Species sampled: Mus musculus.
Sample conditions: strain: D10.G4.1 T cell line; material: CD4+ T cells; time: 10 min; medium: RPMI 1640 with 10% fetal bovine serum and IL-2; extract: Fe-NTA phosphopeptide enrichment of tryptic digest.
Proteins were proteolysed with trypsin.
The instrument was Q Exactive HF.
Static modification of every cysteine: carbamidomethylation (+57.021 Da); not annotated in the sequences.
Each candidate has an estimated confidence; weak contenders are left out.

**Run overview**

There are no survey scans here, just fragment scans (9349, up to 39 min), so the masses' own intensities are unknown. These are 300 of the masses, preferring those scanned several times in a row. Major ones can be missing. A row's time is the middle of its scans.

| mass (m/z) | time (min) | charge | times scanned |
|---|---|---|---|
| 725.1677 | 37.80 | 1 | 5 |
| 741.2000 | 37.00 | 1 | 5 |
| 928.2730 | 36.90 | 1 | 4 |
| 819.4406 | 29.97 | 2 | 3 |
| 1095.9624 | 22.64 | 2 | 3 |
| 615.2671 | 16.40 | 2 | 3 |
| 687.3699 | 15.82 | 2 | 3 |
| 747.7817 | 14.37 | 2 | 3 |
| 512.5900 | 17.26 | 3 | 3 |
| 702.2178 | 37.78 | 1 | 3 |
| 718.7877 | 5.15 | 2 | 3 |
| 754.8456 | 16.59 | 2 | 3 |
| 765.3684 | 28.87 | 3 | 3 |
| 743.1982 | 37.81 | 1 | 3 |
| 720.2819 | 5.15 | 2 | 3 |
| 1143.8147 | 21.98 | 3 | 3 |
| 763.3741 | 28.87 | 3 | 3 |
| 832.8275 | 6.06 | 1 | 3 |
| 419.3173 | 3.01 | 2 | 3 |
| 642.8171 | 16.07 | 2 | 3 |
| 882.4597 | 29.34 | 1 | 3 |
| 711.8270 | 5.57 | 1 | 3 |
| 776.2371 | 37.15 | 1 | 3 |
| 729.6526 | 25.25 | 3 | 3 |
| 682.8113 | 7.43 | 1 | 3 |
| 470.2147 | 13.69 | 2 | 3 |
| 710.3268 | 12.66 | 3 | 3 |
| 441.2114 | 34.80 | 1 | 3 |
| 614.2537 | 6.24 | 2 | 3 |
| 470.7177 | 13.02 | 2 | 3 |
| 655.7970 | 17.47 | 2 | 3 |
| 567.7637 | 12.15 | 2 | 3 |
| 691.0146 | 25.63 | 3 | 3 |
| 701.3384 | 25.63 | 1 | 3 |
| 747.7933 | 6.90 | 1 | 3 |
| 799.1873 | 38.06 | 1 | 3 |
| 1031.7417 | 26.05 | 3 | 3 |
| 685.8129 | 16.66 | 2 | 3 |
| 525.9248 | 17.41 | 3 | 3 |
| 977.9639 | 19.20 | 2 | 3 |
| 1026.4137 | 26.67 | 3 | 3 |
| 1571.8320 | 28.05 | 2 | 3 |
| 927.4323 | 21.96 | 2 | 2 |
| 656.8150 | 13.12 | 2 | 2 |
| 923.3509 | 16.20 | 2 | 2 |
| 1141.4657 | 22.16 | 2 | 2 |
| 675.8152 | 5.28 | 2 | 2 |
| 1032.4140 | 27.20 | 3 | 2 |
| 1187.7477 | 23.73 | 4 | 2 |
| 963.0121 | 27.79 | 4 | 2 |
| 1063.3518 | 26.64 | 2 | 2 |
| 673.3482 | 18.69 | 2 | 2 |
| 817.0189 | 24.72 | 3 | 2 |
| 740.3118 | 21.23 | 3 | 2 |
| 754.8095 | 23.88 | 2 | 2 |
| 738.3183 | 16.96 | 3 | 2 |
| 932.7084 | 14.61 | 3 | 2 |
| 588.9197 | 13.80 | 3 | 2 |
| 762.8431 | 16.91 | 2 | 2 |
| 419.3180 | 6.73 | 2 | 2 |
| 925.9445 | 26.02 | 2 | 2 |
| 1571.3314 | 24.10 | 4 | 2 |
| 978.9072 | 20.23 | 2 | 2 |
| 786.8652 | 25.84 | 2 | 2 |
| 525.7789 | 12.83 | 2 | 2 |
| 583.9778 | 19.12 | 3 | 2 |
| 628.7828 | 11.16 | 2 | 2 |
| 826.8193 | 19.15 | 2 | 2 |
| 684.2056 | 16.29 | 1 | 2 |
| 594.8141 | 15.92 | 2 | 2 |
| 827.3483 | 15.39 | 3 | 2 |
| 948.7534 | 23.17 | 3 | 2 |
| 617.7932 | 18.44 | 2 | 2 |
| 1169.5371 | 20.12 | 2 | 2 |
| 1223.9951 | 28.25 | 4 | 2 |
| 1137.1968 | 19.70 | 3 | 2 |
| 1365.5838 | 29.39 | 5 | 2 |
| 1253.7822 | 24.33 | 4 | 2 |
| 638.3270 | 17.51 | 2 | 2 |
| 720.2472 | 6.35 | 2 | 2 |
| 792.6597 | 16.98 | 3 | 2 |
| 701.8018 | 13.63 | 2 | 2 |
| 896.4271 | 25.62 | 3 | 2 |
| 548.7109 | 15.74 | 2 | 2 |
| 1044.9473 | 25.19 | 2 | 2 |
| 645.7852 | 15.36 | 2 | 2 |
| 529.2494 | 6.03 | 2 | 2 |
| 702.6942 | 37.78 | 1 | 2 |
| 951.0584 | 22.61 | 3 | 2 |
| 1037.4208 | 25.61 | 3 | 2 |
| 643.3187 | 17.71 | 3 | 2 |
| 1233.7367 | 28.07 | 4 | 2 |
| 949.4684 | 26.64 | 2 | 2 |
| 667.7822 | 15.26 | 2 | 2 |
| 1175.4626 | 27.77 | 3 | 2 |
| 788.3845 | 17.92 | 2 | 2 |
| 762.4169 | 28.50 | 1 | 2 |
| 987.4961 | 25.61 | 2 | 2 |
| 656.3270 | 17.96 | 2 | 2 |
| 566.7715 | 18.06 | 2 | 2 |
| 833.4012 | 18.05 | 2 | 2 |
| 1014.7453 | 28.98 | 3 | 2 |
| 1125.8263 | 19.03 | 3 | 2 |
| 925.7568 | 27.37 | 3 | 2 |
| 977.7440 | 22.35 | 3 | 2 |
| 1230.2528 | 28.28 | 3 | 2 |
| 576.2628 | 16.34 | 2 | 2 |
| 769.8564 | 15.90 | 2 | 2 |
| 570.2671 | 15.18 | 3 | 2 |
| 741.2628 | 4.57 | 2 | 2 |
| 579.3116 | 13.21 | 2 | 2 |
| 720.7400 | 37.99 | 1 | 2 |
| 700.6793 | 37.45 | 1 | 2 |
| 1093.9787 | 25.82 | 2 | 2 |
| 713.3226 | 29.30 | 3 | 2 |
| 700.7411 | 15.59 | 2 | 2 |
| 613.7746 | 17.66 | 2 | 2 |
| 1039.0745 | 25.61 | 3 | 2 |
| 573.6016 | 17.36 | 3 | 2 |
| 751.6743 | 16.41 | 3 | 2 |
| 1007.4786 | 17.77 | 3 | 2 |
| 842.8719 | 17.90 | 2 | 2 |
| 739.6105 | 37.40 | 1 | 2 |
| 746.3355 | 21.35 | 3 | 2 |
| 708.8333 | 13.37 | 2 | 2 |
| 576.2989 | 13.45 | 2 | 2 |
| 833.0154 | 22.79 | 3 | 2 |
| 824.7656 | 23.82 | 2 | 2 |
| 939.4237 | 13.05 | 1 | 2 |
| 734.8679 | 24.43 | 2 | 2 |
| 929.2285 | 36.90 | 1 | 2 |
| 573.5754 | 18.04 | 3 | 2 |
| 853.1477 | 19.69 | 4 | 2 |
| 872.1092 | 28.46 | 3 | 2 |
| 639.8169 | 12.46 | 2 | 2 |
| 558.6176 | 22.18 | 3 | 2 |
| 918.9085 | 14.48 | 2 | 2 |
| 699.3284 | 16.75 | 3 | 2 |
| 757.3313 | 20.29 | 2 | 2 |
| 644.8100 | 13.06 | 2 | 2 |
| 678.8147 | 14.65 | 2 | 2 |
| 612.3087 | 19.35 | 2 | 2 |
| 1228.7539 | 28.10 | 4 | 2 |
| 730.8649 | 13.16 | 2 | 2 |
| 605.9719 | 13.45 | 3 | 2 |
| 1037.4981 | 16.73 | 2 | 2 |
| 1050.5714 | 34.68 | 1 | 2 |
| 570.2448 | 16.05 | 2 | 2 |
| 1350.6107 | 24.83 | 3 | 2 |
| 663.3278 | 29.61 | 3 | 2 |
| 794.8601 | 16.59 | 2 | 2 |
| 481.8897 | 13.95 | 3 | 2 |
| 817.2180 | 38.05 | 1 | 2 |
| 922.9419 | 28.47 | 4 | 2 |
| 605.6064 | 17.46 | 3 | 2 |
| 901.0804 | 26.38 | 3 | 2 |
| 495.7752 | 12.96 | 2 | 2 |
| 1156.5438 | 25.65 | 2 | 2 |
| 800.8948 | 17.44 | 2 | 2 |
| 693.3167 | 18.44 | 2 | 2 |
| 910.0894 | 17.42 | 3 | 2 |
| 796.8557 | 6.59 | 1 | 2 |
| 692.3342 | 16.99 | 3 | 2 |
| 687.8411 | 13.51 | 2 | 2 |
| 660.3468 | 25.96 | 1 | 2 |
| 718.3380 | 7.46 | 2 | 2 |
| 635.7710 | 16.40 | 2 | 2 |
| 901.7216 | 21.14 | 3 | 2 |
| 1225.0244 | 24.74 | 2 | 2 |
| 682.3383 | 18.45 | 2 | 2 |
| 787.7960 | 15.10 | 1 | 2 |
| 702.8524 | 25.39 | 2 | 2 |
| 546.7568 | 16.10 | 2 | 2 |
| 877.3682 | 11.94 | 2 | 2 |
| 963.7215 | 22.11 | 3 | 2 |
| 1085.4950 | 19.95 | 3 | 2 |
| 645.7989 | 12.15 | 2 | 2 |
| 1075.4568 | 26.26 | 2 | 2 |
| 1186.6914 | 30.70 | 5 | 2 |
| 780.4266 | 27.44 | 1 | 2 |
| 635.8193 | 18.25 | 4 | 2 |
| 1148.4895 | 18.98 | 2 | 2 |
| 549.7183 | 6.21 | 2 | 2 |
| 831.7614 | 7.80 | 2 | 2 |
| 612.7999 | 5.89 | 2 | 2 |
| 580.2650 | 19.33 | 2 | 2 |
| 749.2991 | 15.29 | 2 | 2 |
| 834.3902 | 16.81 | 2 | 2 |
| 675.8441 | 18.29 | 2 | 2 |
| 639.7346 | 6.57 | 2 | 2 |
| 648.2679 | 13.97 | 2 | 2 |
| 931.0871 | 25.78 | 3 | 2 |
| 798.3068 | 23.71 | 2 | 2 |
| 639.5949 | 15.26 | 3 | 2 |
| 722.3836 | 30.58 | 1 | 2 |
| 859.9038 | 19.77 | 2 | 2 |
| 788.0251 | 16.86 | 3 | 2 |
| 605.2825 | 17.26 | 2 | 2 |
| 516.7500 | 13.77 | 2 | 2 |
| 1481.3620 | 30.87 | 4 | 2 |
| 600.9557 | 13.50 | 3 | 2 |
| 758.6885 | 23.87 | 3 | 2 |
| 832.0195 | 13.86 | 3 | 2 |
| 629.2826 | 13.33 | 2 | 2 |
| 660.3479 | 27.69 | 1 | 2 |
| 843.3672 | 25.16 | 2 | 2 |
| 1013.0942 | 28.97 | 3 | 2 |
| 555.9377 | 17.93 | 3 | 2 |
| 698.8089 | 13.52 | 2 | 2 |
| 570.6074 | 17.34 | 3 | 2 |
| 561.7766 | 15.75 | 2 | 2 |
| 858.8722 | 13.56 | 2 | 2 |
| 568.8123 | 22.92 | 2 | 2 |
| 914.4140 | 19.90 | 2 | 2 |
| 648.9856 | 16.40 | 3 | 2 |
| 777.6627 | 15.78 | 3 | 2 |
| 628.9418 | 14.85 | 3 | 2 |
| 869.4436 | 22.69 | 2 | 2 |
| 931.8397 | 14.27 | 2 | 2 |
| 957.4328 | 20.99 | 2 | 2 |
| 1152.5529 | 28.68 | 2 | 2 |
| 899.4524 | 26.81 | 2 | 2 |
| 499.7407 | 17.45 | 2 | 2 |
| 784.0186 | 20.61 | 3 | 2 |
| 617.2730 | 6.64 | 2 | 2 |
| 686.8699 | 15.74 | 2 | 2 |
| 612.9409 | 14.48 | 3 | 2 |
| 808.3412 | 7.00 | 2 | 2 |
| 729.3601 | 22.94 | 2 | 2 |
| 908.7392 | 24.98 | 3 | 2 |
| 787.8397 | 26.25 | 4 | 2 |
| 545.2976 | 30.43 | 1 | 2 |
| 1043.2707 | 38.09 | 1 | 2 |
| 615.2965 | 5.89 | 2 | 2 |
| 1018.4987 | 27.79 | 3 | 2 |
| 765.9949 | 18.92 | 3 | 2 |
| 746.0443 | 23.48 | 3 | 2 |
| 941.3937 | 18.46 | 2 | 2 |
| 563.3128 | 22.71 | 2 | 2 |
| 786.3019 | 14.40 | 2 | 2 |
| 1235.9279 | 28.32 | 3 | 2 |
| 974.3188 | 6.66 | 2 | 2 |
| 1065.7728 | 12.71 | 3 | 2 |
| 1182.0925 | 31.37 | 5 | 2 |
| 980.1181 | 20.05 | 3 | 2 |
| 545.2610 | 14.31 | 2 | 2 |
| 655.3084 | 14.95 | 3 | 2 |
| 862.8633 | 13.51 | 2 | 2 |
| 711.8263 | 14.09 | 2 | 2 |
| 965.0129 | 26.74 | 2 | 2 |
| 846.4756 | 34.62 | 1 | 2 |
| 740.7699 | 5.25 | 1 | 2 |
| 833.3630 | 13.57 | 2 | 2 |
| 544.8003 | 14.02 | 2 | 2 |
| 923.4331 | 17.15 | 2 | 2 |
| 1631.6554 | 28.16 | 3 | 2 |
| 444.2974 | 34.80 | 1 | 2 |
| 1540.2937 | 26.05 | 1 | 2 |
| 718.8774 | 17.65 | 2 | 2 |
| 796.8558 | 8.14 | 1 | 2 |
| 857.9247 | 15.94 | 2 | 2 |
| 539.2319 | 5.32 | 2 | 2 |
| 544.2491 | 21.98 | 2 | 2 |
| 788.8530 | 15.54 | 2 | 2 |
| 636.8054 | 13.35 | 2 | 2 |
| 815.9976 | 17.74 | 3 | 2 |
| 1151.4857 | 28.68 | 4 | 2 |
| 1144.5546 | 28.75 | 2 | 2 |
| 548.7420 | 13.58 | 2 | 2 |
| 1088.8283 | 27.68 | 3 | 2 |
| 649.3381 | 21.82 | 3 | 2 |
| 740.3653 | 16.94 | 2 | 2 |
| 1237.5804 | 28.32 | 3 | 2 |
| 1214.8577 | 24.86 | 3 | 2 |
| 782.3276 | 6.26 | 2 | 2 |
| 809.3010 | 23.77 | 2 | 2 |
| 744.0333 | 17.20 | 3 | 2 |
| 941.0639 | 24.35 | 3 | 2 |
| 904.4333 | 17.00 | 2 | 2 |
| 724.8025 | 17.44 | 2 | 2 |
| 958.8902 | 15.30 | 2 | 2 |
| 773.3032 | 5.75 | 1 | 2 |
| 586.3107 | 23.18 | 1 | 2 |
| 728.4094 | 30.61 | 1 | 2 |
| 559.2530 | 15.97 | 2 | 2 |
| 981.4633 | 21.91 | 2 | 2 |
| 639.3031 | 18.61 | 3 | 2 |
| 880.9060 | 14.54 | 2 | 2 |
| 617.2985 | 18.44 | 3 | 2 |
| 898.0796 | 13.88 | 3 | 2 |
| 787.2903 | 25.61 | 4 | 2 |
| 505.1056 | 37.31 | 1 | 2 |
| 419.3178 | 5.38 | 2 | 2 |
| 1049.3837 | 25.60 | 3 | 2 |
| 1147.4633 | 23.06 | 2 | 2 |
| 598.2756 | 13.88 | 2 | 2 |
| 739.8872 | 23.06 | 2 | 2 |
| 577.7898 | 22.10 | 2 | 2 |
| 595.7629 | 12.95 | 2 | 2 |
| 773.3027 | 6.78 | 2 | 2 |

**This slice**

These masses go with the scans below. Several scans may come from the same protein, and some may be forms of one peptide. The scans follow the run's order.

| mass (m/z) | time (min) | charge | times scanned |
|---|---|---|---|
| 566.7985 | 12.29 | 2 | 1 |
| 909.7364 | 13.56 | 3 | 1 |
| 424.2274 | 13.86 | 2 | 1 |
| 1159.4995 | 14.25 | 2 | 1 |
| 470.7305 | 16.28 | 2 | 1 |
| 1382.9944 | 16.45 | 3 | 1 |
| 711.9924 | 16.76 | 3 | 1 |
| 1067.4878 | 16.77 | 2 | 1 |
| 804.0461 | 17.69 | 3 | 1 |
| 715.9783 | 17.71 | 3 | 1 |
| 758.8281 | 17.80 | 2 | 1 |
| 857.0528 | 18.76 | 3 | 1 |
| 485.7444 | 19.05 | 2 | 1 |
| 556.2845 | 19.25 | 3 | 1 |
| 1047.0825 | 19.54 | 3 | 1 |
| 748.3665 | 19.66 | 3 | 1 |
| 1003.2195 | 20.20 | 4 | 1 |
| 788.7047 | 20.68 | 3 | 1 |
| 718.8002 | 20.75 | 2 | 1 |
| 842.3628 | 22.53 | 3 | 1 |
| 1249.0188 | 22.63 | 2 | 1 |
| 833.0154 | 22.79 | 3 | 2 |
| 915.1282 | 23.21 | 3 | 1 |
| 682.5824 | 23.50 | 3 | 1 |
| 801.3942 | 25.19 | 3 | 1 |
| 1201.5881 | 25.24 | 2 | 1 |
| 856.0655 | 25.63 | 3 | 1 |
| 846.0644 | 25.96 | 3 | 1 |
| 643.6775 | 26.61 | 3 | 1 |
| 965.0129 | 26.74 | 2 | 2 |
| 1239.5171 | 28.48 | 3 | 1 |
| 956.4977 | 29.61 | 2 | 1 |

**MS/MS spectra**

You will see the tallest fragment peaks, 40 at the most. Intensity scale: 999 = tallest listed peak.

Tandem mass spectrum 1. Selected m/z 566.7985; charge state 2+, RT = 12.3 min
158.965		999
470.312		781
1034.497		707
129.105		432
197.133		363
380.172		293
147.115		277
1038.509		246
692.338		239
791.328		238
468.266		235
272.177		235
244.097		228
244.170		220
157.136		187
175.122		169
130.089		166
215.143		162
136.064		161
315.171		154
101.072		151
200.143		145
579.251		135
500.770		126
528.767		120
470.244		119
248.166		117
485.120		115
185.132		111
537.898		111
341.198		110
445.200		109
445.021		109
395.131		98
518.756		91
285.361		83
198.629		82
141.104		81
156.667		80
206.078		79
Assignments: no ion series assigned
Interpretation: no peptide assigned

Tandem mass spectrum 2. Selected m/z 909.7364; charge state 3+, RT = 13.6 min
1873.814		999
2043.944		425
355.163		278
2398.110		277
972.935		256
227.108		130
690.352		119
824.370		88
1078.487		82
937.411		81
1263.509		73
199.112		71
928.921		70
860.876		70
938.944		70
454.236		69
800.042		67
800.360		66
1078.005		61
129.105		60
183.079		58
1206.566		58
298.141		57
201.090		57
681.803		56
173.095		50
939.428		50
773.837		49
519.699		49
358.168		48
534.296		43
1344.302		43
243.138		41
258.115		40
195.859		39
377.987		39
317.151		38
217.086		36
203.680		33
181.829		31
Assignments: 690.352 [y5], 773.837 [y12++], 824.370 [y13++], 1873.814 [y15], 937.411 [y15++], 972.935 [y16++], 2043.944 [y17], 2398.110 [y20], 800.042 [y20+++], 201.090 [b2], 129.105 [y1-H2O], 928.921 [y15-NH3++], 1078.005 [y18-NH3++], 183.079 [b2-H2O], 173.095 [a2], 199.112 [internal TP], 227.108 [internal EP], 298.141 [internal AEP], 454.236 [internal PEQV]
Interpretation: EAEPEQVAPETPEDRDEDEREEK
P(correct): 0.90
Source protein: DNA (cytosine-5)-methyltransferase 1 (Dnmt1, P13864)

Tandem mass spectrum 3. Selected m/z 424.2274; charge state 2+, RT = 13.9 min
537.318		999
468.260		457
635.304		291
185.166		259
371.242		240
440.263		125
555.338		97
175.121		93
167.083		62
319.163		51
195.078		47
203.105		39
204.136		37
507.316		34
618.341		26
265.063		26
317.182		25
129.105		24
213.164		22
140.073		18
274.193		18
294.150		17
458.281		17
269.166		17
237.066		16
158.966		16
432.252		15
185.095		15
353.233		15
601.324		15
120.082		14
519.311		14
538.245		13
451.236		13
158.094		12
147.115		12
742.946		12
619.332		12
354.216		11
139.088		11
Assignments: 175.121 [y1], 371.242 [y3], 538.245 [y4], 635.304 [y5], 158.094 [y1-NH3], 354.216 [y3-NH3], 440.263 [y4-H3PO4], 537.318 [y5-H3PO4], 269.166 [y5-H3PO4++], 185.166 [a2]
Interpretation: VIPS[Phospho]PVR
P(correct): 0.98
Source protein: Bromodomain PHD finger transcription factor (Bptf, A2A654)

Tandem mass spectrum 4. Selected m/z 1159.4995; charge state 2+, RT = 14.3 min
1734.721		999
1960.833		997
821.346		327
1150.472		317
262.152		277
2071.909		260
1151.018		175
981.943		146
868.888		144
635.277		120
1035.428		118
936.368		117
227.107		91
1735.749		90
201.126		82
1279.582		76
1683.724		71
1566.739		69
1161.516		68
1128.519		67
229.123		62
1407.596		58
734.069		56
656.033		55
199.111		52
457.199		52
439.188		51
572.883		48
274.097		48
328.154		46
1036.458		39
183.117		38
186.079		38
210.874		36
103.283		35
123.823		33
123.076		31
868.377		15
Assignments: 262.152 [y2], 635.277 [y5], 821.346 [y7], 936.368 [y8], 1035.428 [y9], 1150.472 [y10], 1407.596 [y12], 1734.721 [y15], 1960.833 [y17], 229.123 [b2], 1683.724 [b15], 2071.909 [y18-H2O], 201.126 [a2], 328.154 [internal EPT]
Interpretation: EVEPEPTEEKDVDADEEDSR
P(correct): 0.90
Source protein: Eukaryotic translation initiation factor 2 subunit 2 (Eif2s2, Q99L45)

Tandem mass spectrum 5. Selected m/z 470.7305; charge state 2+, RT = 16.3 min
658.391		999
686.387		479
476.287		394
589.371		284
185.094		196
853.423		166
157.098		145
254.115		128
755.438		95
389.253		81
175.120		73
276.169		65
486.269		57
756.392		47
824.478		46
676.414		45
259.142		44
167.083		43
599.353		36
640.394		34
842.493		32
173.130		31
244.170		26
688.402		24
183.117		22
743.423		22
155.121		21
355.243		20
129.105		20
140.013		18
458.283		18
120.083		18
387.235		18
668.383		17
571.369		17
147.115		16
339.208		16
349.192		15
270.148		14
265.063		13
Assignments: 175.120 [y1], 276.169 [y2], 389.253 [y3], 476.287 [y4], 589.371 [y5], 853.423 [y7], 185.094 [b2], 259.142 [y2-NH3], 658.391 [y6-H3PO4], 167.083 [b2-H2O], 254.115 [b3-H3PO4], 157.098 [a2], 265.063 [internal PS[Phospho]]
Interpretation: SPS[Phospho]LSLTR
P(correct): 0.70
Competing matches: S[Phospho]PSLSLTR, 0.30
Source protein: Integrin beta-7 (Itgb7, P26011)

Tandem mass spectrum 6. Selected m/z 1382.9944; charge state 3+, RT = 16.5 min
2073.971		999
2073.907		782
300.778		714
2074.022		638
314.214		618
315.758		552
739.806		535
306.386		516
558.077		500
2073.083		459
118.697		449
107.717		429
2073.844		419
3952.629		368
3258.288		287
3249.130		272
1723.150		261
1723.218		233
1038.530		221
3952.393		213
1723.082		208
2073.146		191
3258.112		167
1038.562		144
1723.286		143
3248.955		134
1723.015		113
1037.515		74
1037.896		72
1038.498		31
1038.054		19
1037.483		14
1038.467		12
Assignments: no ion series assigned
Interpretation: unidentified

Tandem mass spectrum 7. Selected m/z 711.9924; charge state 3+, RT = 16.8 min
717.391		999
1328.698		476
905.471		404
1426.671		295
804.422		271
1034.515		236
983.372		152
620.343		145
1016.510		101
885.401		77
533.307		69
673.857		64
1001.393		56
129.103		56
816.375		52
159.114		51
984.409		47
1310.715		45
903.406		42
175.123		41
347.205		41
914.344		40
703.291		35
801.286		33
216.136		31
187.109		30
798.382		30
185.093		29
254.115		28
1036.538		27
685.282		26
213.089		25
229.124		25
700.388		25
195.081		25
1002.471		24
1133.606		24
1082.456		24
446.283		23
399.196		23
Assignments: 347.205 [y3], 533.307 [y5], 620.343 [y6], 717.391 [y7], 804.422 [y8], 905.471 [y9], 1034.515 [y10], 216.136 [b2], 914.344 [b8], 1001.393 [b9], 1016.510 [y10-H2O], 703.291 [b7-H3PO4], 816.375 [b8-H3PO4], 903.406 [b9-H3PO4], 983.372 [b9-H2O], 1002.471 [b10-H3PO4], 1082.456 [b10-H2O], 159.114 [internal SV-CO], 185.093 [internal SP], 187.109 [internal SV]
Interpretation: SKSDS[Phospho]DTLSVETSPSSVATR
P(correct): 0.40
Competing matches: SKS[Phospho]DSDTLSVETSPSSVATR, 0.35; SKSDSDT[Phospho]LSVETSPSSVATR, 0.20
Source protein: DNA (cytosine-5)-methyltransferase 1 (Dnmt1, P13864)

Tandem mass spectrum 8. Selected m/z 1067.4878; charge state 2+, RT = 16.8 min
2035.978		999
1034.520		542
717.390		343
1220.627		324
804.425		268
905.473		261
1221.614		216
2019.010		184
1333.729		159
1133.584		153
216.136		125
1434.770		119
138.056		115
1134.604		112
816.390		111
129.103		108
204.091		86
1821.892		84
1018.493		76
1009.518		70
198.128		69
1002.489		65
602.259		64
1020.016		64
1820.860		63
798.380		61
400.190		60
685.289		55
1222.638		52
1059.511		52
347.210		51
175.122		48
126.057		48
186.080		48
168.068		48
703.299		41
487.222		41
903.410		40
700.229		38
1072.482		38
Assignments: 175.122 [y1], 347.210 [y3], 717.390 [y7], 804.425 [y8], 905.473 [y9], 1034.520 [y10], 1133.584 [y11], 1220.627 [y12], 1333.729 [y13], 1434.770 [y14], 216.136 [b2], 700.229 [b6], 1820.860 [y18-H3PO4], 198.128 [b2-H2O], 400.190 [b4-H3PO4], 487.222 [b5-H3PO4], 703.299 [b7-H3PO4], 816.390 [b8-H3PO4], 903.410 [b9-H3PO4], 1002.489 [b10-H3PO4], 1018.493 [parent-H3PO4++]
Interpretation: SKS[Phospho]DSDTLSVETSPSSVATR
P(correct): 0.55
Competing matches: SKSDS[Phospho]DTLSVETSPSSVATR, 0.40
Source protein: DNA (cytosine-5)-methyltransferase 1 (Dnmt1, P13864)

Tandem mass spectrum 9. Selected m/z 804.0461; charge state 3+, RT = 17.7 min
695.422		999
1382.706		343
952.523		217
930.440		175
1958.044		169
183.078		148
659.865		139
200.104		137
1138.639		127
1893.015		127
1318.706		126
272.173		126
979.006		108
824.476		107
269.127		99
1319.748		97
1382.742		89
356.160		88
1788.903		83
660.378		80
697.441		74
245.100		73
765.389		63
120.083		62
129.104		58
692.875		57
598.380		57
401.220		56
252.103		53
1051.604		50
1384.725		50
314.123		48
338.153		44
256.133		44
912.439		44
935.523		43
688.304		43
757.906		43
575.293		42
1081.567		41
Assignments: 272.173 [y2], 598.380 [y5], 695.422 [y6], 824.476 [y7], 952.523 [y8], 1051.604 [y9], 1138.639 [y10], 1382.706 [y12], 765.389 [y13++], 1788.903 [y16], 979.006 [y18++], 200.104 [b2], 183.078 [b2-NH3], 269.127 [b3-H2O], 356.160 [b4-H3PO4], 930.440 [b10-H3PO4], 256.133 [internal PAS], 688.304 [internal PM[Oxidation]SVQE], 120.083 [immonium F]
Interpretation: AQSS[Phospho]PASATFPM[Oxidation]SVQEPPTKPR
P(correct): 0.70
Competing matches: AQS[Phospho]SPASATFPM[Oxidation]SVQEPPTKPR, 0.25
Source protein: Histone deacetylase 4 (Hdac4, Q6NZM9)

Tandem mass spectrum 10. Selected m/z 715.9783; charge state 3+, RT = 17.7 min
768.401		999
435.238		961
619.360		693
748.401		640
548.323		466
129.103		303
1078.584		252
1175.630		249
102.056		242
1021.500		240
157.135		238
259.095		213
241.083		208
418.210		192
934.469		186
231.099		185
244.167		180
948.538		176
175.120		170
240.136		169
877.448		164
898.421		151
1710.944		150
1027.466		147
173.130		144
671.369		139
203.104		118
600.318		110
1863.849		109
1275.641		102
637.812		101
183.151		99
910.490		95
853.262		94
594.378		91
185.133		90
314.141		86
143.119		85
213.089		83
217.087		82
Assignments: 175.120 [y1], 435.238 [y3], 548.323 [y4], 619.360 [y5], 748.401 [y6], 877.448 [y7], 934.469 [y8], 1021.500 [y9], 418.210 [y3-NH3], 1863.849 [y16-H3PO4], 898.421 [b8-H3PO4], 1027.466 [b9-H3PO4], 157.135 [a2], 231.099 [internal EE-CO], 241.083 [internal EE-H2O], 259.095 [internal EE], 102.056 [immonium E]
Interpretation: ALS[Phospho]EEKEEESGEEALPYR
P(correct): 0.90
Source protein: SAM domain-containing protein SAMSN-1 (Samsn1, P57725)

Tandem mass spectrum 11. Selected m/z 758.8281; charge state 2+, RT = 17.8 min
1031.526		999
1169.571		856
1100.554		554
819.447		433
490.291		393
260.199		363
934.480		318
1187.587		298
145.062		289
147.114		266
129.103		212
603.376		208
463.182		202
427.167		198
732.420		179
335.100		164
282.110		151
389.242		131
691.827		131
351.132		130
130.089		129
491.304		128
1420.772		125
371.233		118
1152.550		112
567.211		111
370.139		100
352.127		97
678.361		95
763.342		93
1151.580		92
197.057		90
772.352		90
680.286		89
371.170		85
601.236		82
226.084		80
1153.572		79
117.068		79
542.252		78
Assignments: 147.114 [y1], 260.199 [y2], 389.242 [y3], 490.291 [y4], 603.376 [y5], 732.420 [y6], 819.447 [y7], 934.480 [y8], 1031.526 [y9], 145.062 [b2], 129.103 [y1-H2O], 130.089 [y1-NH3], 371.233 [y3-H2O], 1100.554 [y10-H3PO4], 1187.587 [y11-H3PO4], 117.068 [a2], 542.252 [internal PDSEI]
Interpretation: SGSSS[Phospho]PDSEITELK
P(correct): 0.90
Competing matches: SGSS[Phospho]SPDSEITELK, 0.10
Source protein: CTP synthase 1 (Ctps1, P70698)

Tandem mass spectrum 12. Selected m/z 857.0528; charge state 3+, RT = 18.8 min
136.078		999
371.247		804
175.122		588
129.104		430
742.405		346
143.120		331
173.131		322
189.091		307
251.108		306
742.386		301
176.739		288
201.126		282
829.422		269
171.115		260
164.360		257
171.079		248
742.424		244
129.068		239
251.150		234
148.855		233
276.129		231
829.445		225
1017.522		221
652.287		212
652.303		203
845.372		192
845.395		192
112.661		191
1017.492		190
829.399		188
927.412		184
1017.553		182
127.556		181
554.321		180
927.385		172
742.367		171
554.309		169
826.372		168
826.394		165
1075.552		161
Assignments: 175.122 [y1], 371.247 [y3], 652.287 [y6], 927.385 [y9], 171.115 [b2], 1075.552 [b12], 554.309 [y6-H3PO4], 742.386 [y8-H3PO4], 829.422 [y9-H3PO4], 1017.492 [y11-H3PO4], 845.372 [b10-H2O], 143.120 [a2], 129.068 [internal AG], 171.079 [internal ST-H2O], 189.091 [internal ST], 136.078 [immonium Y]
Interpretation: VAGSEGSSSTLVDYTSTSSTGGS[Phospho]PVR
P(correct): 0.90
Source protein: E3 ubiquitin-protein ligase RBBP6 (Rbbp6, P97868)

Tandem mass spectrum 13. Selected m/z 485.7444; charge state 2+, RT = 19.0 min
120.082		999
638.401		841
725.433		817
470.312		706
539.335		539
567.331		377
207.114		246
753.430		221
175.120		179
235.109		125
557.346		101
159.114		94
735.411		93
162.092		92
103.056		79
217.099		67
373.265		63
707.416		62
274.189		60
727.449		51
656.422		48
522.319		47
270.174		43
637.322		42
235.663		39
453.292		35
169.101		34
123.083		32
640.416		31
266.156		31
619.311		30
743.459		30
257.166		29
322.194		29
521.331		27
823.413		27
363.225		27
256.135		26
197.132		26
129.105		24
Assignments: 175.120 [y1], 274.189 [y2], 470.312 [y4], 823.413 [y7], 235.109 [b2], 539.335 [y5-H3PO4], 270.174 [y5-H3PO4++], 638.401 [y6-H3PO4], 725.433 [y7-H3PO4], 363.225 [y7-H3PO4++], 217.099 [b2-H2O], 207.114 [a2], 120.082 [immonium F]
Interpretation: FSVS[Phospho]PVVR
P(correct): 0.99
Source protein: Elongation factor 2 (Eef2, P58252)

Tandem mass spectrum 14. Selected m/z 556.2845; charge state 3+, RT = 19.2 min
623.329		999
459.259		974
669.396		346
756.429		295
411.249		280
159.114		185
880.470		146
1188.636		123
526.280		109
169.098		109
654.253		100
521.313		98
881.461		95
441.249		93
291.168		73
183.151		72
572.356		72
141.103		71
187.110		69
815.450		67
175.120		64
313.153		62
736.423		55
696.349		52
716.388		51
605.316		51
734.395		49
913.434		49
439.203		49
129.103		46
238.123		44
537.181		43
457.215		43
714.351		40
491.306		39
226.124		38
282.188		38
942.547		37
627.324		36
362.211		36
Assignments: 175.120 [y1], 411.249 [y3], 526.280 [y4], 623.329 [y5], 880.470 [y8], 605.316 [y5-H2O], 521.313 [b6-H3PO4], 313.153 [internal PAGS]
Interpretation: VPALAS[Phospho]PAGSLPDHVR
P(correct): 0.90
Source protein: DNA (cytosine-5)-methyltransferase 1 (Dnmt1, P13864)

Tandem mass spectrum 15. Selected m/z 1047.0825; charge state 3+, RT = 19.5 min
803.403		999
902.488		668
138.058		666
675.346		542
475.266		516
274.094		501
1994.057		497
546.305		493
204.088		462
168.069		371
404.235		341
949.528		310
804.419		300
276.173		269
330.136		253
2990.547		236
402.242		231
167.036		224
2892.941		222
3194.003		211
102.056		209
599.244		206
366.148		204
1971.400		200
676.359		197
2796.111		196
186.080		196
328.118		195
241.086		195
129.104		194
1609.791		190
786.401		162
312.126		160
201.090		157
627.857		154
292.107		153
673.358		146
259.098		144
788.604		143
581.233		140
Assignments: 276.173 [y2], 404.235 [y3], 475.266 [y4], 546.305 [y5], 675.346 [y6], 803.403 [y7], 902.488 [y8], 201.090 [b2], 330.136 [b3], 312.126 [b3-H2O], 599.244 [b6-H2O], 102.056 [a1]
Interpretation: EAEESAVCAVEDM[Oxidation]ECS[Phospho]DTQVQEAAQTR
P(correct): 0.30
Competing matches: EAEES[Phospho]AVCAVEDM[Oxidation]ECSDTQVQEAAQTR, 0.15; EAEESAVCAVEDM[Oxidation]ECSDT[Phospho]QVQEAAQTR, 0.15; something unlisted, 0.40
Source protein: Serine/threonine-protein kinase VRK1 (Vrk1, Q80X41), if the peptide is right

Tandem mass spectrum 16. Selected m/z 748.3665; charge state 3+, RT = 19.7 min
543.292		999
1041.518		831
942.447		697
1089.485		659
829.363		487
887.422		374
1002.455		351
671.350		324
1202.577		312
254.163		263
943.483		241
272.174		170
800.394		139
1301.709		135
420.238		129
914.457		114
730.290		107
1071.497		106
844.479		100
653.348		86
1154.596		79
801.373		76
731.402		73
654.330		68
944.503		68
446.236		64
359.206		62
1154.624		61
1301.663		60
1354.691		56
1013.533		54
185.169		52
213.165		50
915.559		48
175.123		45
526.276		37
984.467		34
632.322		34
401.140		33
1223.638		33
Assignments: 272.174 [y2], 359.206 [y3], 446.236 [y4], 543.292 [y5], 671.350 [y6], 800.394 [y7], 887.422 [y8], 1002.455 [y9], 1089.485 [y10], 1202.577 [y11], 254.163 [b2], 730.290 [b6], 829.363 [b7], 942.447 [b8], 1041.518 [b9], 1154.596 [b10], 653.348 [y6-H2O], 654.330 [y6-NH3], 420.238 [b4-H3PO4], 632.322 [b6-H3PO4], 844.479 [b8-H3PO4], 1223.638 [b11-H2O], 801.373 [a7], 914.457 [a8]
Interpretation: RPPS[Phospho]PDVIVLSDSEQPSSPR
P(correct): 0.99
Source protein: Transcriptional repressor p66 alpha (Gatad2a, Q8CHY6)

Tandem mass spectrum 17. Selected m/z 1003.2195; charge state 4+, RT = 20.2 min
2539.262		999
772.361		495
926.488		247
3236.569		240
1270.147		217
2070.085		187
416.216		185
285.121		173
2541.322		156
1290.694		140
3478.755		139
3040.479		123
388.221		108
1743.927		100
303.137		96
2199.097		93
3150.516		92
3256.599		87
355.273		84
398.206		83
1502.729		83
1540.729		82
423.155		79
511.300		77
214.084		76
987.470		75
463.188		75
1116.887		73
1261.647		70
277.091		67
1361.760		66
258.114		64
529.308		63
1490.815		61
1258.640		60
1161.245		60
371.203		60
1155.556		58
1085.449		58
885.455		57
Assignments: 1258.640 [y12], 2070.085 [y19], 2199.097 [y20], 2539.262 [y23], 1270.147 [y23++], 885.455 [y24+++], 303.137 [b4], 416.216 [b5], 529.308 [b6], 1261.647 [y23-NH3++], 3040.479 [y28-H3PO4], 214.084 [b3-H2O], 285.121 [b4-H2O], 398.206 [b5-H2O], 511.300 [b6-H2O], 388.221 [a5]
Interpretation: SGSALLQSQSS[Phospho]TEDPKDEPTELKQDSEDLATHSSALK
P(correct): 0.20
Competing matches: SGSALLQSQS[Phospho]STEDPKDEPTELKQDSEDLATHSSALK, 0.15; SGSALLQS[Phospho]QSSTEDPKDEPTELKQDSEDLATHSSALK, 0.15; SGSALLQSQSST[Phospho]EDPKDEPTELKQDSEDLATHSSALK, 0.10; something unlisted, 0.40
Source protein: E3 ubiquitin-protein ligase BRE1A (Rnf20, Q5DTM8), if the peptide is right

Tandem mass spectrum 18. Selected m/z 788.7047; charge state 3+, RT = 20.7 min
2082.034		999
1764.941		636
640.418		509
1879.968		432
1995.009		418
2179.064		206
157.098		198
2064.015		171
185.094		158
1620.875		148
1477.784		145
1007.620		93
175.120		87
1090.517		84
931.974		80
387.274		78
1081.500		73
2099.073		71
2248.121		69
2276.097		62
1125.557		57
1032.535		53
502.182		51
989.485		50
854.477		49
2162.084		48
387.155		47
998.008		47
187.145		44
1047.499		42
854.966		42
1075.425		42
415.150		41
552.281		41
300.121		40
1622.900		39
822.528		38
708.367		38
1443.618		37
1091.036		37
Assignments: 175.120 [y1], 387.274 [y3], 640.418 [y6], 931.974 [y18++], 989.485 [y19++], 1090.517 [y21++], 185.094 [b2], 387.155 [b4], 502.182 [b5], 822.528 [y8-H3PO4], 1007.620 [y10-H3PO4], 854.477 [y17-H3PO4++], 1764.941 [y18-H3PO4], 1879.968 [y19-H3PO4], 1995.009 [y20-H3PO4], 998.008 [y20-H3PO4++], 2082.034 [y21-H3PO4], 1081.500 [y21-H2O++], 157.098 [a2], 300.121 [internal PSD], 415.150 [internal PSDD]
Interpretation: SPSDDGSGGIRDDGQLS[Phospho]PGVLVR
P(correct): 0.99
Source protein: Mitogen-activated protein kinase kinase kinase kinase 1 (Map4k1, P70218)

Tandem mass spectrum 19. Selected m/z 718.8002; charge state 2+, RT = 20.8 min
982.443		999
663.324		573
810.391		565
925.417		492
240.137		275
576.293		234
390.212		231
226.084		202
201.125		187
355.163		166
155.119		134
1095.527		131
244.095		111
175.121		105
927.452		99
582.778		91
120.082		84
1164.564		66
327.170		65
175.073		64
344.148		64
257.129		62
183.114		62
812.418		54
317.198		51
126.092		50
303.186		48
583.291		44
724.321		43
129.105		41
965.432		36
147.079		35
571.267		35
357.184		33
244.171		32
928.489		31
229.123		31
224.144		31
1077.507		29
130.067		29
Assignments: 175.121 [y1], 390.212 [y3], 576.293 [y4], 663.324 [y5], 810.391 [y6], 925.417 [y7], 982.443 [y8], 1095.527 [y9], 175.073 [b2], 1077.507 [y9-H2O], 1164.564 [y10-H3PO4], 582.778 [y10-H3PO4++], 244.095 [b3-H3PO4], 357.184 [b4-H3PO4], 147.079 [a2], 120.082 [immonium F]
Interpretation: SSS[Phospho]LGDFSWSQR
P(correct): 0.98
Source protein: Cytohesin-interacting protein (Cytip, Q91VY6)

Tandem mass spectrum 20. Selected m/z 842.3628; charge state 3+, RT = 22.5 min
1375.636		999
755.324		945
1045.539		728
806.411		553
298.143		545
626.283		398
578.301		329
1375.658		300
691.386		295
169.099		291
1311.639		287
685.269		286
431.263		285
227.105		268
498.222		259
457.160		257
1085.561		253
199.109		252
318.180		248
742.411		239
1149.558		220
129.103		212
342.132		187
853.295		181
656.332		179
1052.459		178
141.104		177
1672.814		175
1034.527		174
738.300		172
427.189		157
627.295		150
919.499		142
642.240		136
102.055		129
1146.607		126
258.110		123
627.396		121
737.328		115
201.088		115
Assignments: 318.180 [y3], 431.263 [y4], 578.301 [y5], 691.386 [y6], 806.411 [y7], 919.499 [y8], 1034.527 [y9], 1149.558 [y10], 1375.636 [y12], 853.295 [b7], 129.103 [y1-H2O], 742.411 [y7-CH4SO], 1085.561 [y10-CH4SO], 427.189 [b4-H3PO4], 498.222 [b5-H3PO4], 626.283 [b6-H3PO4], 755.324 [b7-H3PO4], 1052.459 [b10-H3PO4], 141.104 [internal PA-CO], 169.099 [internal PA], 199.109 [internal EP-CO], 201.088 [internal AE], 227.105 [internal EP], 258.110 [internal QE], 298.143 [internal EPA], 342.132 [internal PED], 457.160 [internal PEDD], 685.269 [internal PEDDLD], 102.055 [immonium E]
Interpretation: IES[Phospho]DAQEPAEPEDDLDIM[Oxidation]LGNK
P(correct): 0.99
Source protein: Eukaryotic translation initiation factor 2 subunit 2 (Eif2s2, Q99L45)

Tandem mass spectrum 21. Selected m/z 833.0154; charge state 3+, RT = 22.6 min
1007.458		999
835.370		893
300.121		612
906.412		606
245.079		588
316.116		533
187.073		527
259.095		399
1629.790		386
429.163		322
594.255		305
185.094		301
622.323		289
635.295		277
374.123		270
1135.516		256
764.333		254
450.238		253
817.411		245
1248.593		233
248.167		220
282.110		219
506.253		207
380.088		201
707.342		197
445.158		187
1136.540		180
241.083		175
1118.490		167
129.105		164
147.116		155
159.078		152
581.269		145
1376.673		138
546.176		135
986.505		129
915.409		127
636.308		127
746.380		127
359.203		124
Assignments: 147.116 [y1], 248.167 [y2], 506.253 [y4], 635.295 [y5], 764.333 [y6], 835.370 [y7], 906.412 [y8], 1007.458 [y9], 1135.516 [y10], 1248.593 [y11], 1376.673 [y13], 185.094 [b2], 300.121 [b3], 429.163 [b4], 1118.490 [y10-NH3], 1629.790 [y16-H3PO4], 282.110 [b3-H2O], 159.078 [internal AD-CO], 187.073 [internal AD], 241.083 [internal EE-H2O], 245.079 [internal DE], 259.095 [internal EE], 316.116 [internal ADE], 374.123 [internal DEE], 380.088 [internal PDS[Phospho]], 445.158 [internal ADEE]
Interpretation: [Acetyl]-AADEEPDS[Phospho]PSGALQTAAEEEETK
P(correct): 0.85
Competing matches: [Acetyl]-AADEEPDSPS[Phospho]GALQTAAEEEETK, 0.15
Source protein: Probable ATP-dependent RNA helicase DDX47 (Ddx47, Q9CWX9)

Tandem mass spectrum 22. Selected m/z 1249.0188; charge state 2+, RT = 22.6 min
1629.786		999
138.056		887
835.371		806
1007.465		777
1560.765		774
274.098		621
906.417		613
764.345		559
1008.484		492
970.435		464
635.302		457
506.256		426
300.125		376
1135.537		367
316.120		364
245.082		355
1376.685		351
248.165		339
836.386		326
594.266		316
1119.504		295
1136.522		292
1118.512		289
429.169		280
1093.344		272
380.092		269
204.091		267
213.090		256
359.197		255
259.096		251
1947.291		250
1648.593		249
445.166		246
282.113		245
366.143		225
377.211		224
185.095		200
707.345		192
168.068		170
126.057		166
Same neutral mass as scan 21, in a different charge state and at about the same time. The peaks in common include that scan's y2, y4, y5, y6, y8, y9, y10 and y13.
Assignments: 248.165 [y2], 377.211 [y3], 506.256 [y4], 635.302 [y5], 764.345 [y6], 906.417 [y8], 1007.465 [y9], 1135.537 [y10], 1376.685 [y13], 1560.765 [y15], 970.435 [y18++], 185.095 [b2], 300.125 [b3], 429.169 [b4], 359.197 [y3-H2O], 1118.512 [y10-NH3], 1629.786 [y16-H3PO4], 282.113 [b3-H2O], 213.090 [internal PD], 245.082 [internal DE], 259.096 [internal EE], 316.120 [internal ADE], 380.092 [internal PDS[Phospho]], 445.166 [internal ADEE]
Interpretation: [Acetyl]-AADEEPDS[Phospho]PSGALQTAAEEEETK
P(correct): 0.90
Source protein: Probable ATP-dependent RNA helicase DDX47 (Ddx47, Q9CWX9)

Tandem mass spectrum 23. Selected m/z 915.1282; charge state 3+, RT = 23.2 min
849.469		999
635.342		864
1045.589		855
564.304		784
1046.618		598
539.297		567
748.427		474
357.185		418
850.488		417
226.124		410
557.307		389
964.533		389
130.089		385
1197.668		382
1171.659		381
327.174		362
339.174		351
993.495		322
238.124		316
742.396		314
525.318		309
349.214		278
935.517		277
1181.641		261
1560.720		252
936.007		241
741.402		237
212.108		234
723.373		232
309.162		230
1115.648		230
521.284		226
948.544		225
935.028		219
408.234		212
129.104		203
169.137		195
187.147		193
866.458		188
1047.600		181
Assignments: 349.214 [y3], 564.304 [y5], 635.342 [y6], 748.427 [y7], 849.469 [y8], 948.544 [y9], 1045.589 [y10], 129.104 [y1-H2O], 130.089 [y1-NH3]
Interpretation: TTPSATSLPQTVVM[Oxidation]TS[Phospho]PVTLASQTTK
P(correct): 0.30
Competing matches: TT[Phospho]PSATSLPQTVVM[Oxidation]TSPVTLASQTTK, 0.15; TTPSATS[Phospho]LPQTVVM[Oxidation]TSPVTLASQTTK, 0.15; TTPS[Phospho]ATSLPQTVVM[Oxidation]TSPVTLASQTTK, 0.10; something unlisted, 0.30
Source protein: Cyclic AMP-dependent transcription factor ATF-1 (Atf1, P81269), if the peptide is right

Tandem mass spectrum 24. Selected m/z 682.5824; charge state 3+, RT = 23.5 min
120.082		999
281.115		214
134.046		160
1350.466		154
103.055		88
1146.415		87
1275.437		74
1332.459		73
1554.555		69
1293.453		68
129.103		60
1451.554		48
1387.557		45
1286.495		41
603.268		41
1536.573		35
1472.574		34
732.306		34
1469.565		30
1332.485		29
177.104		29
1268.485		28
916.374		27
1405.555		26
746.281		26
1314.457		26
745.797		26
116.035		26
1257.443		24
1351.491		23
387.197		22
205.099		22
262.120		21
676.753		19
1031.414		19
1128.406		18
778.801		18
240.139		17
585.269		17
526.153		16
Assignments: 134.046 [y1], 281.115 [y2], 603.268 [b5], 732.306 [b6], 116.035 [y1-H2O], 1146.415 [b10-H3PO4], 1293.453 [b11-H3PO4], 1350.466 [b12-H3PO4], 1554.555 [b14-H3PO4], 177.104 [internal GF-CO], 205.099 [internal GF], 262.120 [internal GFG], 120.082 [immonium F]
Interpretation: KEESEES[Phospho]DDDM[Oxidation]GFGLFD
P(correct): 0.99
Source protein: Large ribosomal subunit protein P2 (Rplp2, P99027)

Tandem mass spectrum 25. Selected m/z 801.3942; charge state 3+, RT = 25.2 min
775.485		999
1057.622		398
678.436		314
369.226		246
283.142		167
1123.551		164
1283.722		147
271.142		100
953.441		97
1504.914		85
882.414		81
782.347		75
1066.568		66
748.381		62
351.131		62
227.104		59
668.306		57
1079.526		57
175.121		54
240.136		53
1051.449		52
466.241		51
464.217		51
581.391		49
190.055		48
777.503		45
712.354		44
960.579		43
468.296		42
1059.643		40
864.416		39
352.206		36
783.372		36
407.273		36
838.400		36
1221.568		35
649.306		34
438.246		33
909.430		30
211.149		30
Assignments: 175.121 [y1], 369.226 [y3], 468.296 [y4], 678.436 [y6], 775.485 [y7], 960.579 [y9], 1057.622 [y10], 1283.722 [y12], 352.206 [y3-NH3], 668.306 [b6-H3PO4], 782.347 [b7-H3PO4], 227.104 [internal PE], 240.136 [internal PAA], 283.142 [internal NPA]
Interpretation: S[Phospho]DPSLWNPAAPEPGQPPLVPPR
P(correct): 0.55
Competing matches: SDPS[Phospho]LWNPAAPEPGQPPLVPPR, 0.35
Source protein: Mitogen-activated protein kinase kinase kinase kinase 1 (Map4k1, P70218)

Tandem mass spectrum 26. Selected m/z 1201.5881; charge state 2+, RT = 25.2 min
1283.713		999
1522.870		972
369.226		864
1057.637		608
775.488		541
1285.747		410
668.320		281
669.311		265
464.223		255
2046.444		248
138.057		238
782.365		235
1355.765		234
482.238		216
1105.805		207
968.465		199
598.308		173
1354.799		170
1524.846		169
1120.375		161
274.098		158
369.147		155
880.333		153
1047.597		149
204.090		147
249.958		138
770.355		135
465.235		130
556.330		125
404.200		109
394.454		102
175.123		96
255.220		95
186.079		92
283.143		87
Assignments: 369.226 [y3], 775.488 [y7], 1283.713 [y12], 880.333 [b7], 369.147 [b4-H3PO4]
Interpretation: S[Phospho]DPSLWNPAAPEPGQPPLVPPR
P(correct): 0.35
Competing matches: SDPS[Phospho]LWNPAAPEPGQPPLVPPR, 0.25; something unlisted, 0.40
Source protein: Mitogen-activated protein kinase kinase kinase kinase 1 (Map4k1, P70218), if the peptide is right

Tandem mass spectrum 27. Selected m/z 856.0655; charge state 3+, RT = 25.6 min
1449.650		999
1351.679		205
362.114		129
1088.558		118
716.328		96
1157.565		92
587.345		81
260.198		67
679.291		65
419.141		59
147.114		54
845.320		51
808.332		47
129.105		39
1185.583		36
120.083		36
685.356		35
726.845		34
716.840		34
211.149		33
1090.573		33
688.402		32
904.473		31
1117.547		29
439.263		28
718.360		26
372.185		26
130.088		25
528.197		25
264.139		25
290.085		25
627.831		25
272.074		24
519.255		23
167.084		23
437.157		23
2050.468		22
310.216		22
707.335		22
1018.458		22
Assignments: 147.114 [y1], 260.198 [y2], 587.345 [y5], 688.402 [y6], 904.473 [y8], 1088.558 [y10], 1449.650 [y13], 290.085 [b2], 437.157 [b3], 679.291 [b5], 808.332 [b6], 1018.458 [b8], 1117.547 [b9], 129.105 [y1-H2O], 130.088 [y1-NH3], 1157.565 [y11-H3PO4], 627.831 [y12-H3PO4++], 1351.679 [y13-H3PO4], 716.328 [y13-H2O++], 272.074 [b2-H2O], 419.141 [b3-H2O], 310.216 [internal PLV], 362.114 [internal PPS[Phospho]], 120.083 [immonium F]
Interpretation: ECFLEEPLVPPS[Phospho]PSSETPTELK
P(correct): 0.98
Source protein: FYVE, RhoGEF and PH domain-containing protein 3 (Fgd3, O88842)

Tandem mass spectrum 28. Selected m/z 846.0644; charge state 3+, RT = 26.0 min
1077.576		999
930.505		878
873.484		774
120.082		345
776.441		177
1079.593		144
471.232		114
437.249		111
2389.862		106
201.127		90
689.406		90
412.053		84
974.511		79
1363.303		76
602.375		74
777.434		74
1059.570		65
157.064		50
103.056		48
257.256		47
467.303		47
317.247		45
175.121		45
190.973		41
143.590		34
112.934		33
Assignments: 175.121 [y1], 602.375 [y5], 689.406 [y6], 776.441 [y7], 873.484 [y8], 437.249 [y8++], 930.505 [y9], 1077.576 [y10], 1059.570 [y10-H2O], 157.064 [b2-H2O], 471.232 [b6-H3PO4], 201.127 [internal TV], 120.082 [immonium F]
Interpretation: SSGLGS[Phospho]PTGSFNSTVFGPSSLNSLR
P(correct): 0.35
Competing matches: SS[Phospho]GLGSPTGSFNSTVFGPSSLNSLR, 0.20; S[Phospho]SGLGSPTGSFNSTVFGPSSLNSLR, 0.15; SSGLGSPTGSFNS[Phospho]TVFGPSSLNSLR, 0.05; something unlisted, 0.25
Source protein: Forkhead box protein O3 (Foxo3, Q9WVH4), if the peptide is right

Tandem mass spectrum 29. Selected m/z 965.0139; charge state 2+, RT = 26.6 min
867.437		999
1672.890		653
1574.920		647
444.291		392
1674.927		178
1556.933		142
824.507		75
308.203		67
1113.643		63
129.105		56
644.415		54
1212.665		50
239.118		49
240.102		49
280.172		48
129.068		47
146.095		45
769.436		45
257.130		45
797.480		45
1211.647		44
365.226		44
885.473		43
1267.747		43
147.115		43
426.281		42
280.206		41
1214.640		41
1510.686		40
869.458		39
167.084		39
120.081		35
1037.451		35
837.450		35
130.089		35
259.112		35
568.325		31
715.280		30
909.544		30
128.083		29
Assignments: 147.115 [y1], 837.450 [y7], 1211.647 [y11], 1672.890 [y16], 130.089 [y1-NH3], 1113.643 [y11-H3PO4], 1267.747 [y13-H3PO4], 1574.920 [y16-H3PO4], 239.118 [b2-H2O], 240.102 [b2-NH3]
Interpretation: QQPPLGPSSSLLSLPS[Phospho]LK
P(correct): 0.50
Competing matches: QQPPLGPSSSLLS[Phospho]LPSLK, 0.40
Source protein: TBC1 domain family member 10B (Tbc1d10b, Q8BHL3)

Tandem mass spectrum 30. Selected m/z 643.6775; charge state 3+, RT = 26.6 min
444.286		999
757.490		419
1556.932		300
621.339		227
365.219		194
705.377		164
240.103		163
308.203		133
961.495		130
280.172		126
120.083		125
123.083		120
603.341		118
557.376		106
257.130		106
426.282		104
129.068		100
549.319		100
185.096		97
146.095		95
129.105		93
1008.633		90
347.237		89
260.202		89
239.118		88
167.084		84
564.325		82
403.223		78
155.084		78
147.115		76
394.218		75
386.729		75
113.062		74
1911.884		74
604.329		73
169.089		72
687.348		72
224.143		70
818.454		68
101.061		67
Assignments: 147.115 [y1], 260.202 [y2], 347.237 [y3], 444.286 [y4], 557.376 [y5], 757.490 [y7], 257.130 [b2], 564.325 [b5], 621.339 [b6], 129.105 [y1-H2O], 426.282 [y4-H2O], 239.118 [b2-H2O], 240.103 [b2-NH3], 603.341 [b6-H2O], 961.495 [b10-H3PO4], 365.219 [internal PPLG]
Interpretation: QQPPLGPSS[Phospho]SLLSLPSLK
P(correct): 0.35
Competing matches: QQPPLGPS[Phospho]SSLLSLPSLK, 0.35; QQPPLGPSSS[Phospho]LLSLPSLK, 0.15
Source protein: TBC1 domain family member 10B (Tbc1d10b, Q8BHL3)

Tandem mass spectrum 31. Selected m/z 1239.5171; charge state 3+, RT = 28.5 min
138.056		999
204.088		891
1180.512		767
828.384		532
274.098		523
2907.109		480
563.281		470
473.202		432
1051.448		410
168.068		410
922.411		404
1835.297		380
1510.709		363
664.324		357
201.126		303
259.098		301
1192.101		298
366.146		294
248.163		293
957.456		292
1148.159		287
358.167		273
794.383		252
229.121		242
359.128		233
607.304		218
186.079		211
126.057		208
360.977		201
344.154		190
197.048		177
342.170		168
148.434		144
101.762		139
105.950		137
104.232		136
Assignments: 248.163 [y2], 664.324 [y6], 922.411 [y8], 1051.448 [y9], 342.170 [b3], 828.384 [b7], 358.167 [internal ELD]
Interpretation: [Acetyl]-ADIDNKEQS[Phospho]ELDQDLEDVEEVEEEETGEETK
P(correct): 0.60
Competing matches: something unlisted, 0.40
Source protein: Nucleosome assembly protein 1-like 1 (Nap1l1, P28656), if the peptide is right

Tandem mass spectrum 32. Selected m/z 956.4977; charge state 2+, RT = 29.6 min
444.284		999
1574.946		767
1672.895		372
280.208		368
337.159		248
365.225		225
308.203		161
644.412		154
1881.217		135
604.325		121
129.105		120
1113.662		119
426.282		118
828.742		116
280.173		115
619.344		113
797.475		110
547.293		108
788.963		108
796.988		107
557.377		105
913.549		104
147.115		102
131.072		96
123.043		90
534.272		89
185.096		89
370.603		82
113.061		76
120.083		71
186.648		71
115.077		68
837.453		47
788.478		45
Assignments: 147.115 [y1], 444.284 [y4], 1672.895 [y16], 547.293 [b5], 1113.662 [y11-H3PO4], 1574.946 [y16-H3PO4]
Interpretation: [Gln->pyro-Glu]-QQPPLGPSSS[Phospho]LLSLPSLK
P(correct): 0.25
Competing matches: [Gln->pyro-Glu]-QQPPLGPS[Phospho]SSLLSLPSLK, 0.25; [Gln->pyro-Glu]-QQPPLGPSS[Phospho]SLLSLPSLK, 0.20; [Gln->pyro-Glu]-QQPPLGPSSSLLS[Phospho]LPSLK, 0.20
Source protein: TBC1 domain family member 10B (Tbc1d10b, Q8BHL3)

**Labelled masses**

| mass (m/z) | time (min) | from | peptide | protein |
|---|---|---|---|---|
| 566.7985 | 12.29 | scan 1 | unassigned | - |
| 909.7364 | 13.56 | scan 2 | EAEPEQVAPETPEDRDEDEREEK | Dnmt1 |
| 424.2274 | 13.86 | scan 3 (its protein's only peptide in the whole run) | VIPS[Phospho]PVR | Bptf (rests on one peptide) |
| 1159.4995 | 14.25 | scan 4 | EVEPEPTEEKDVDADEEDSR | Eif2s2 |
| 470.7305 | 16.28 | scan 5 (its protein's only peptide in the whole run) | SPS[Phospho]LSLTR (site uncertain) | Itgb7 (rests on one peptide) |
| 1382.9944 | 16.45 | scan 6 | unassigned | - |
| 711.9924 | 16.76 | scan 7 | SKSDS[Phospho]DTLSVETSPSSVATR (site uncertain) | Dnmt1 |
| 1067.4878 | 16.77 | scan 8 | SKS[Phospho]DSDTLSVETSPSSVATR (site uncertain) | Dnmt1 |
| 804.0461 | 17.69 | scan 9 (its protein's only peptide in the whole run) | AQSS[Phospho]PASATFPM[Oxidation]SVQEPPTKPR (site uncertain) | Hdac4 (rests on one peptide) |
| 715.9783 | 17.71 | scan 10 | ALS[Phospho]EEKEEESGEEALPYR | Samsn1 |
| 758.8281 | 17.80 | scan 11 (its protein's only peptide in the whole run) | SGSSS[Phospho]PDSEITELK (site uncertain) | Ctps1 (rests on one peptide) |
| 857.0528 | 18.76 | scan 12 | VAGSEGSSSTLVDYTSTSSTGGS[Phospho]PVR | Rbbp6 |
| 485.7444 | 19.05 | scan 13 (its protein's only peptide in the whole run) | FSVS[Phospho]PVVR | Eef2 (rests on one peptide) |
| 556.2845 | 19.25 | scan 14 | VPALAS[Phospho]PAGSLPDHVR | Dnmt1 |
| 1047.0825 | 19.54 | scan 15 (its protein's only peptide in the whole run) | EAEESAVCAVEDM[Oxidation]ECS[Phospho]DTQVQEAAQTR (only a guess) | Vrk1, if the peptide is right (rests on one peptide) |
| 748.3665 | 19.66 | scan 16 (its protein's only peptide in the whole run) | RPPS[Phospho]PDVIVLSDSEQPSSPR | Gatad2a (rests on one peptide) |
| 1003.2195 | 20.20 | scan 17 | SGSALLQSQSS[Phospho]TEDPKDEPTELKQDSEDLATHSSALK (only a guess) | Rnf20, if the peptide is right |
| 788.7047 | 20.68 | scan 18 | SPSDDGSGGIRDDGQLS[Phospho]PGVLVR | Map4k1 |
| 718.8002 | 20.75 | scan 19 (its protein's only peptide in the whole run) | SSS[Phospho]LGDFSWSQR | Cytip (rests on one peptide) |
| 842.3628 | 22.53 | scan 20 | IES[Phospho]DAQEPAEPEDDLDIM[Oxidation]LGNK | Eif2s2 |
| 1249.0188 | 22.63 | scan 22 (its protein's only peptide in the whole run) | [Acetyl]-AADEEPDS[Phospho]PSGALQTAAEEEETK | Ddx47 (rests on one peptide) |
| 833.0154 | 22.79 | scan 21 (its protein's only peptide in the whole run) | [Acetyl]-AADEEPDS[Phospho]PSGALQTAAEEEETK (site uncertain) | Ddx47 (rests on one peptide) |
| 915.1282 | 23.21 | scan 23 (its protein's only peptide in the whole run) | TTPSATSLPQTVVM[Oxidation]TS[Phospho]PVTLASQTTK (only a guess) | Atf1, if the peptide is right (rests on one peptide) |
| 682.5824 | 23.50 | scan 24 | KEESEES[Phospho]DDDM[Oxidation]GFGLFD | Rplp2 |
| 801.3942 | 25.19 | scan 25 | S[Phospho]DPSLWNPAAPEPGQPPLVPPR (site uncertain) | Map4k1 |
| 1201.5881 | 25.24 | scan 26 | S[Phospho]DPSLWNPAAPEPGQPPLVPPR (only a guess) | Map4k1, if the peptide is right |
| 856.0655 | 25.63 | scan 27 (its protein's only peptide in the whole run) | ECFLEEPLVPPS[Phospho]PSSETPTELK | Fgd3 (rests on one peptide) |
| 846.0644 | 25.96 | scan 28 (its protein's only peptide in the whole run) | SSGLGS[Phospho]PTGSFNSTVFGPSSLNSLR (only a guess) | Foxo3, if the peptide is right (rests on one peptide) |
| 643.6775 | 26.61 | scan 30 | QQPPLGPSS[Phospho]SLLSLPSLK (site uncertain) | Tbc1d10b |
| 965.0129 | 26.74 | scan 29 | QQPPLGPSSSLLSLPS[Phospho]LK (site uncertain) | Tbc1d10b |
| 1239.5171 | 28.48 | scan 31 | [Acetyl]-ADIDNKEQS[Phospho]ELDQDLEDVEEVEEEETGEETK (uncertain) | Nap1l1, if the peptide is right |
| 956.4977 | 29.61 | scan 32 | [Gln->pyro-Glu]-QQPPLGPSSS[Phospho]LLSLPSLK (site uncertain) | Tbc1d10b |

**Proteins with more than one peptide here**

- Scans 2, 7, 8 and 14: 3 peptides of DNA (cytosine-5)-methyltransferase 1 (Dnmt1, P13864). These scans cover residues 10-25, 138-157 and 298-320 of its 1620 residues.
- Scans 4 and 20: 2 peptides of Eukaryotic translation initiation factor 2 subunit 2 (Eif2s2, Q99L45). These scans cover residues 43-62 and 103-124 of its 331 residues.
- Scans 18 and 25: 2 peptides of Mitogen-activated protein kinase kinase kinase kinase 1 (Map4k1, P70218). These scans cover residues 403-425 and 452-473 of its 827 residues. Scan 26 may belong here too.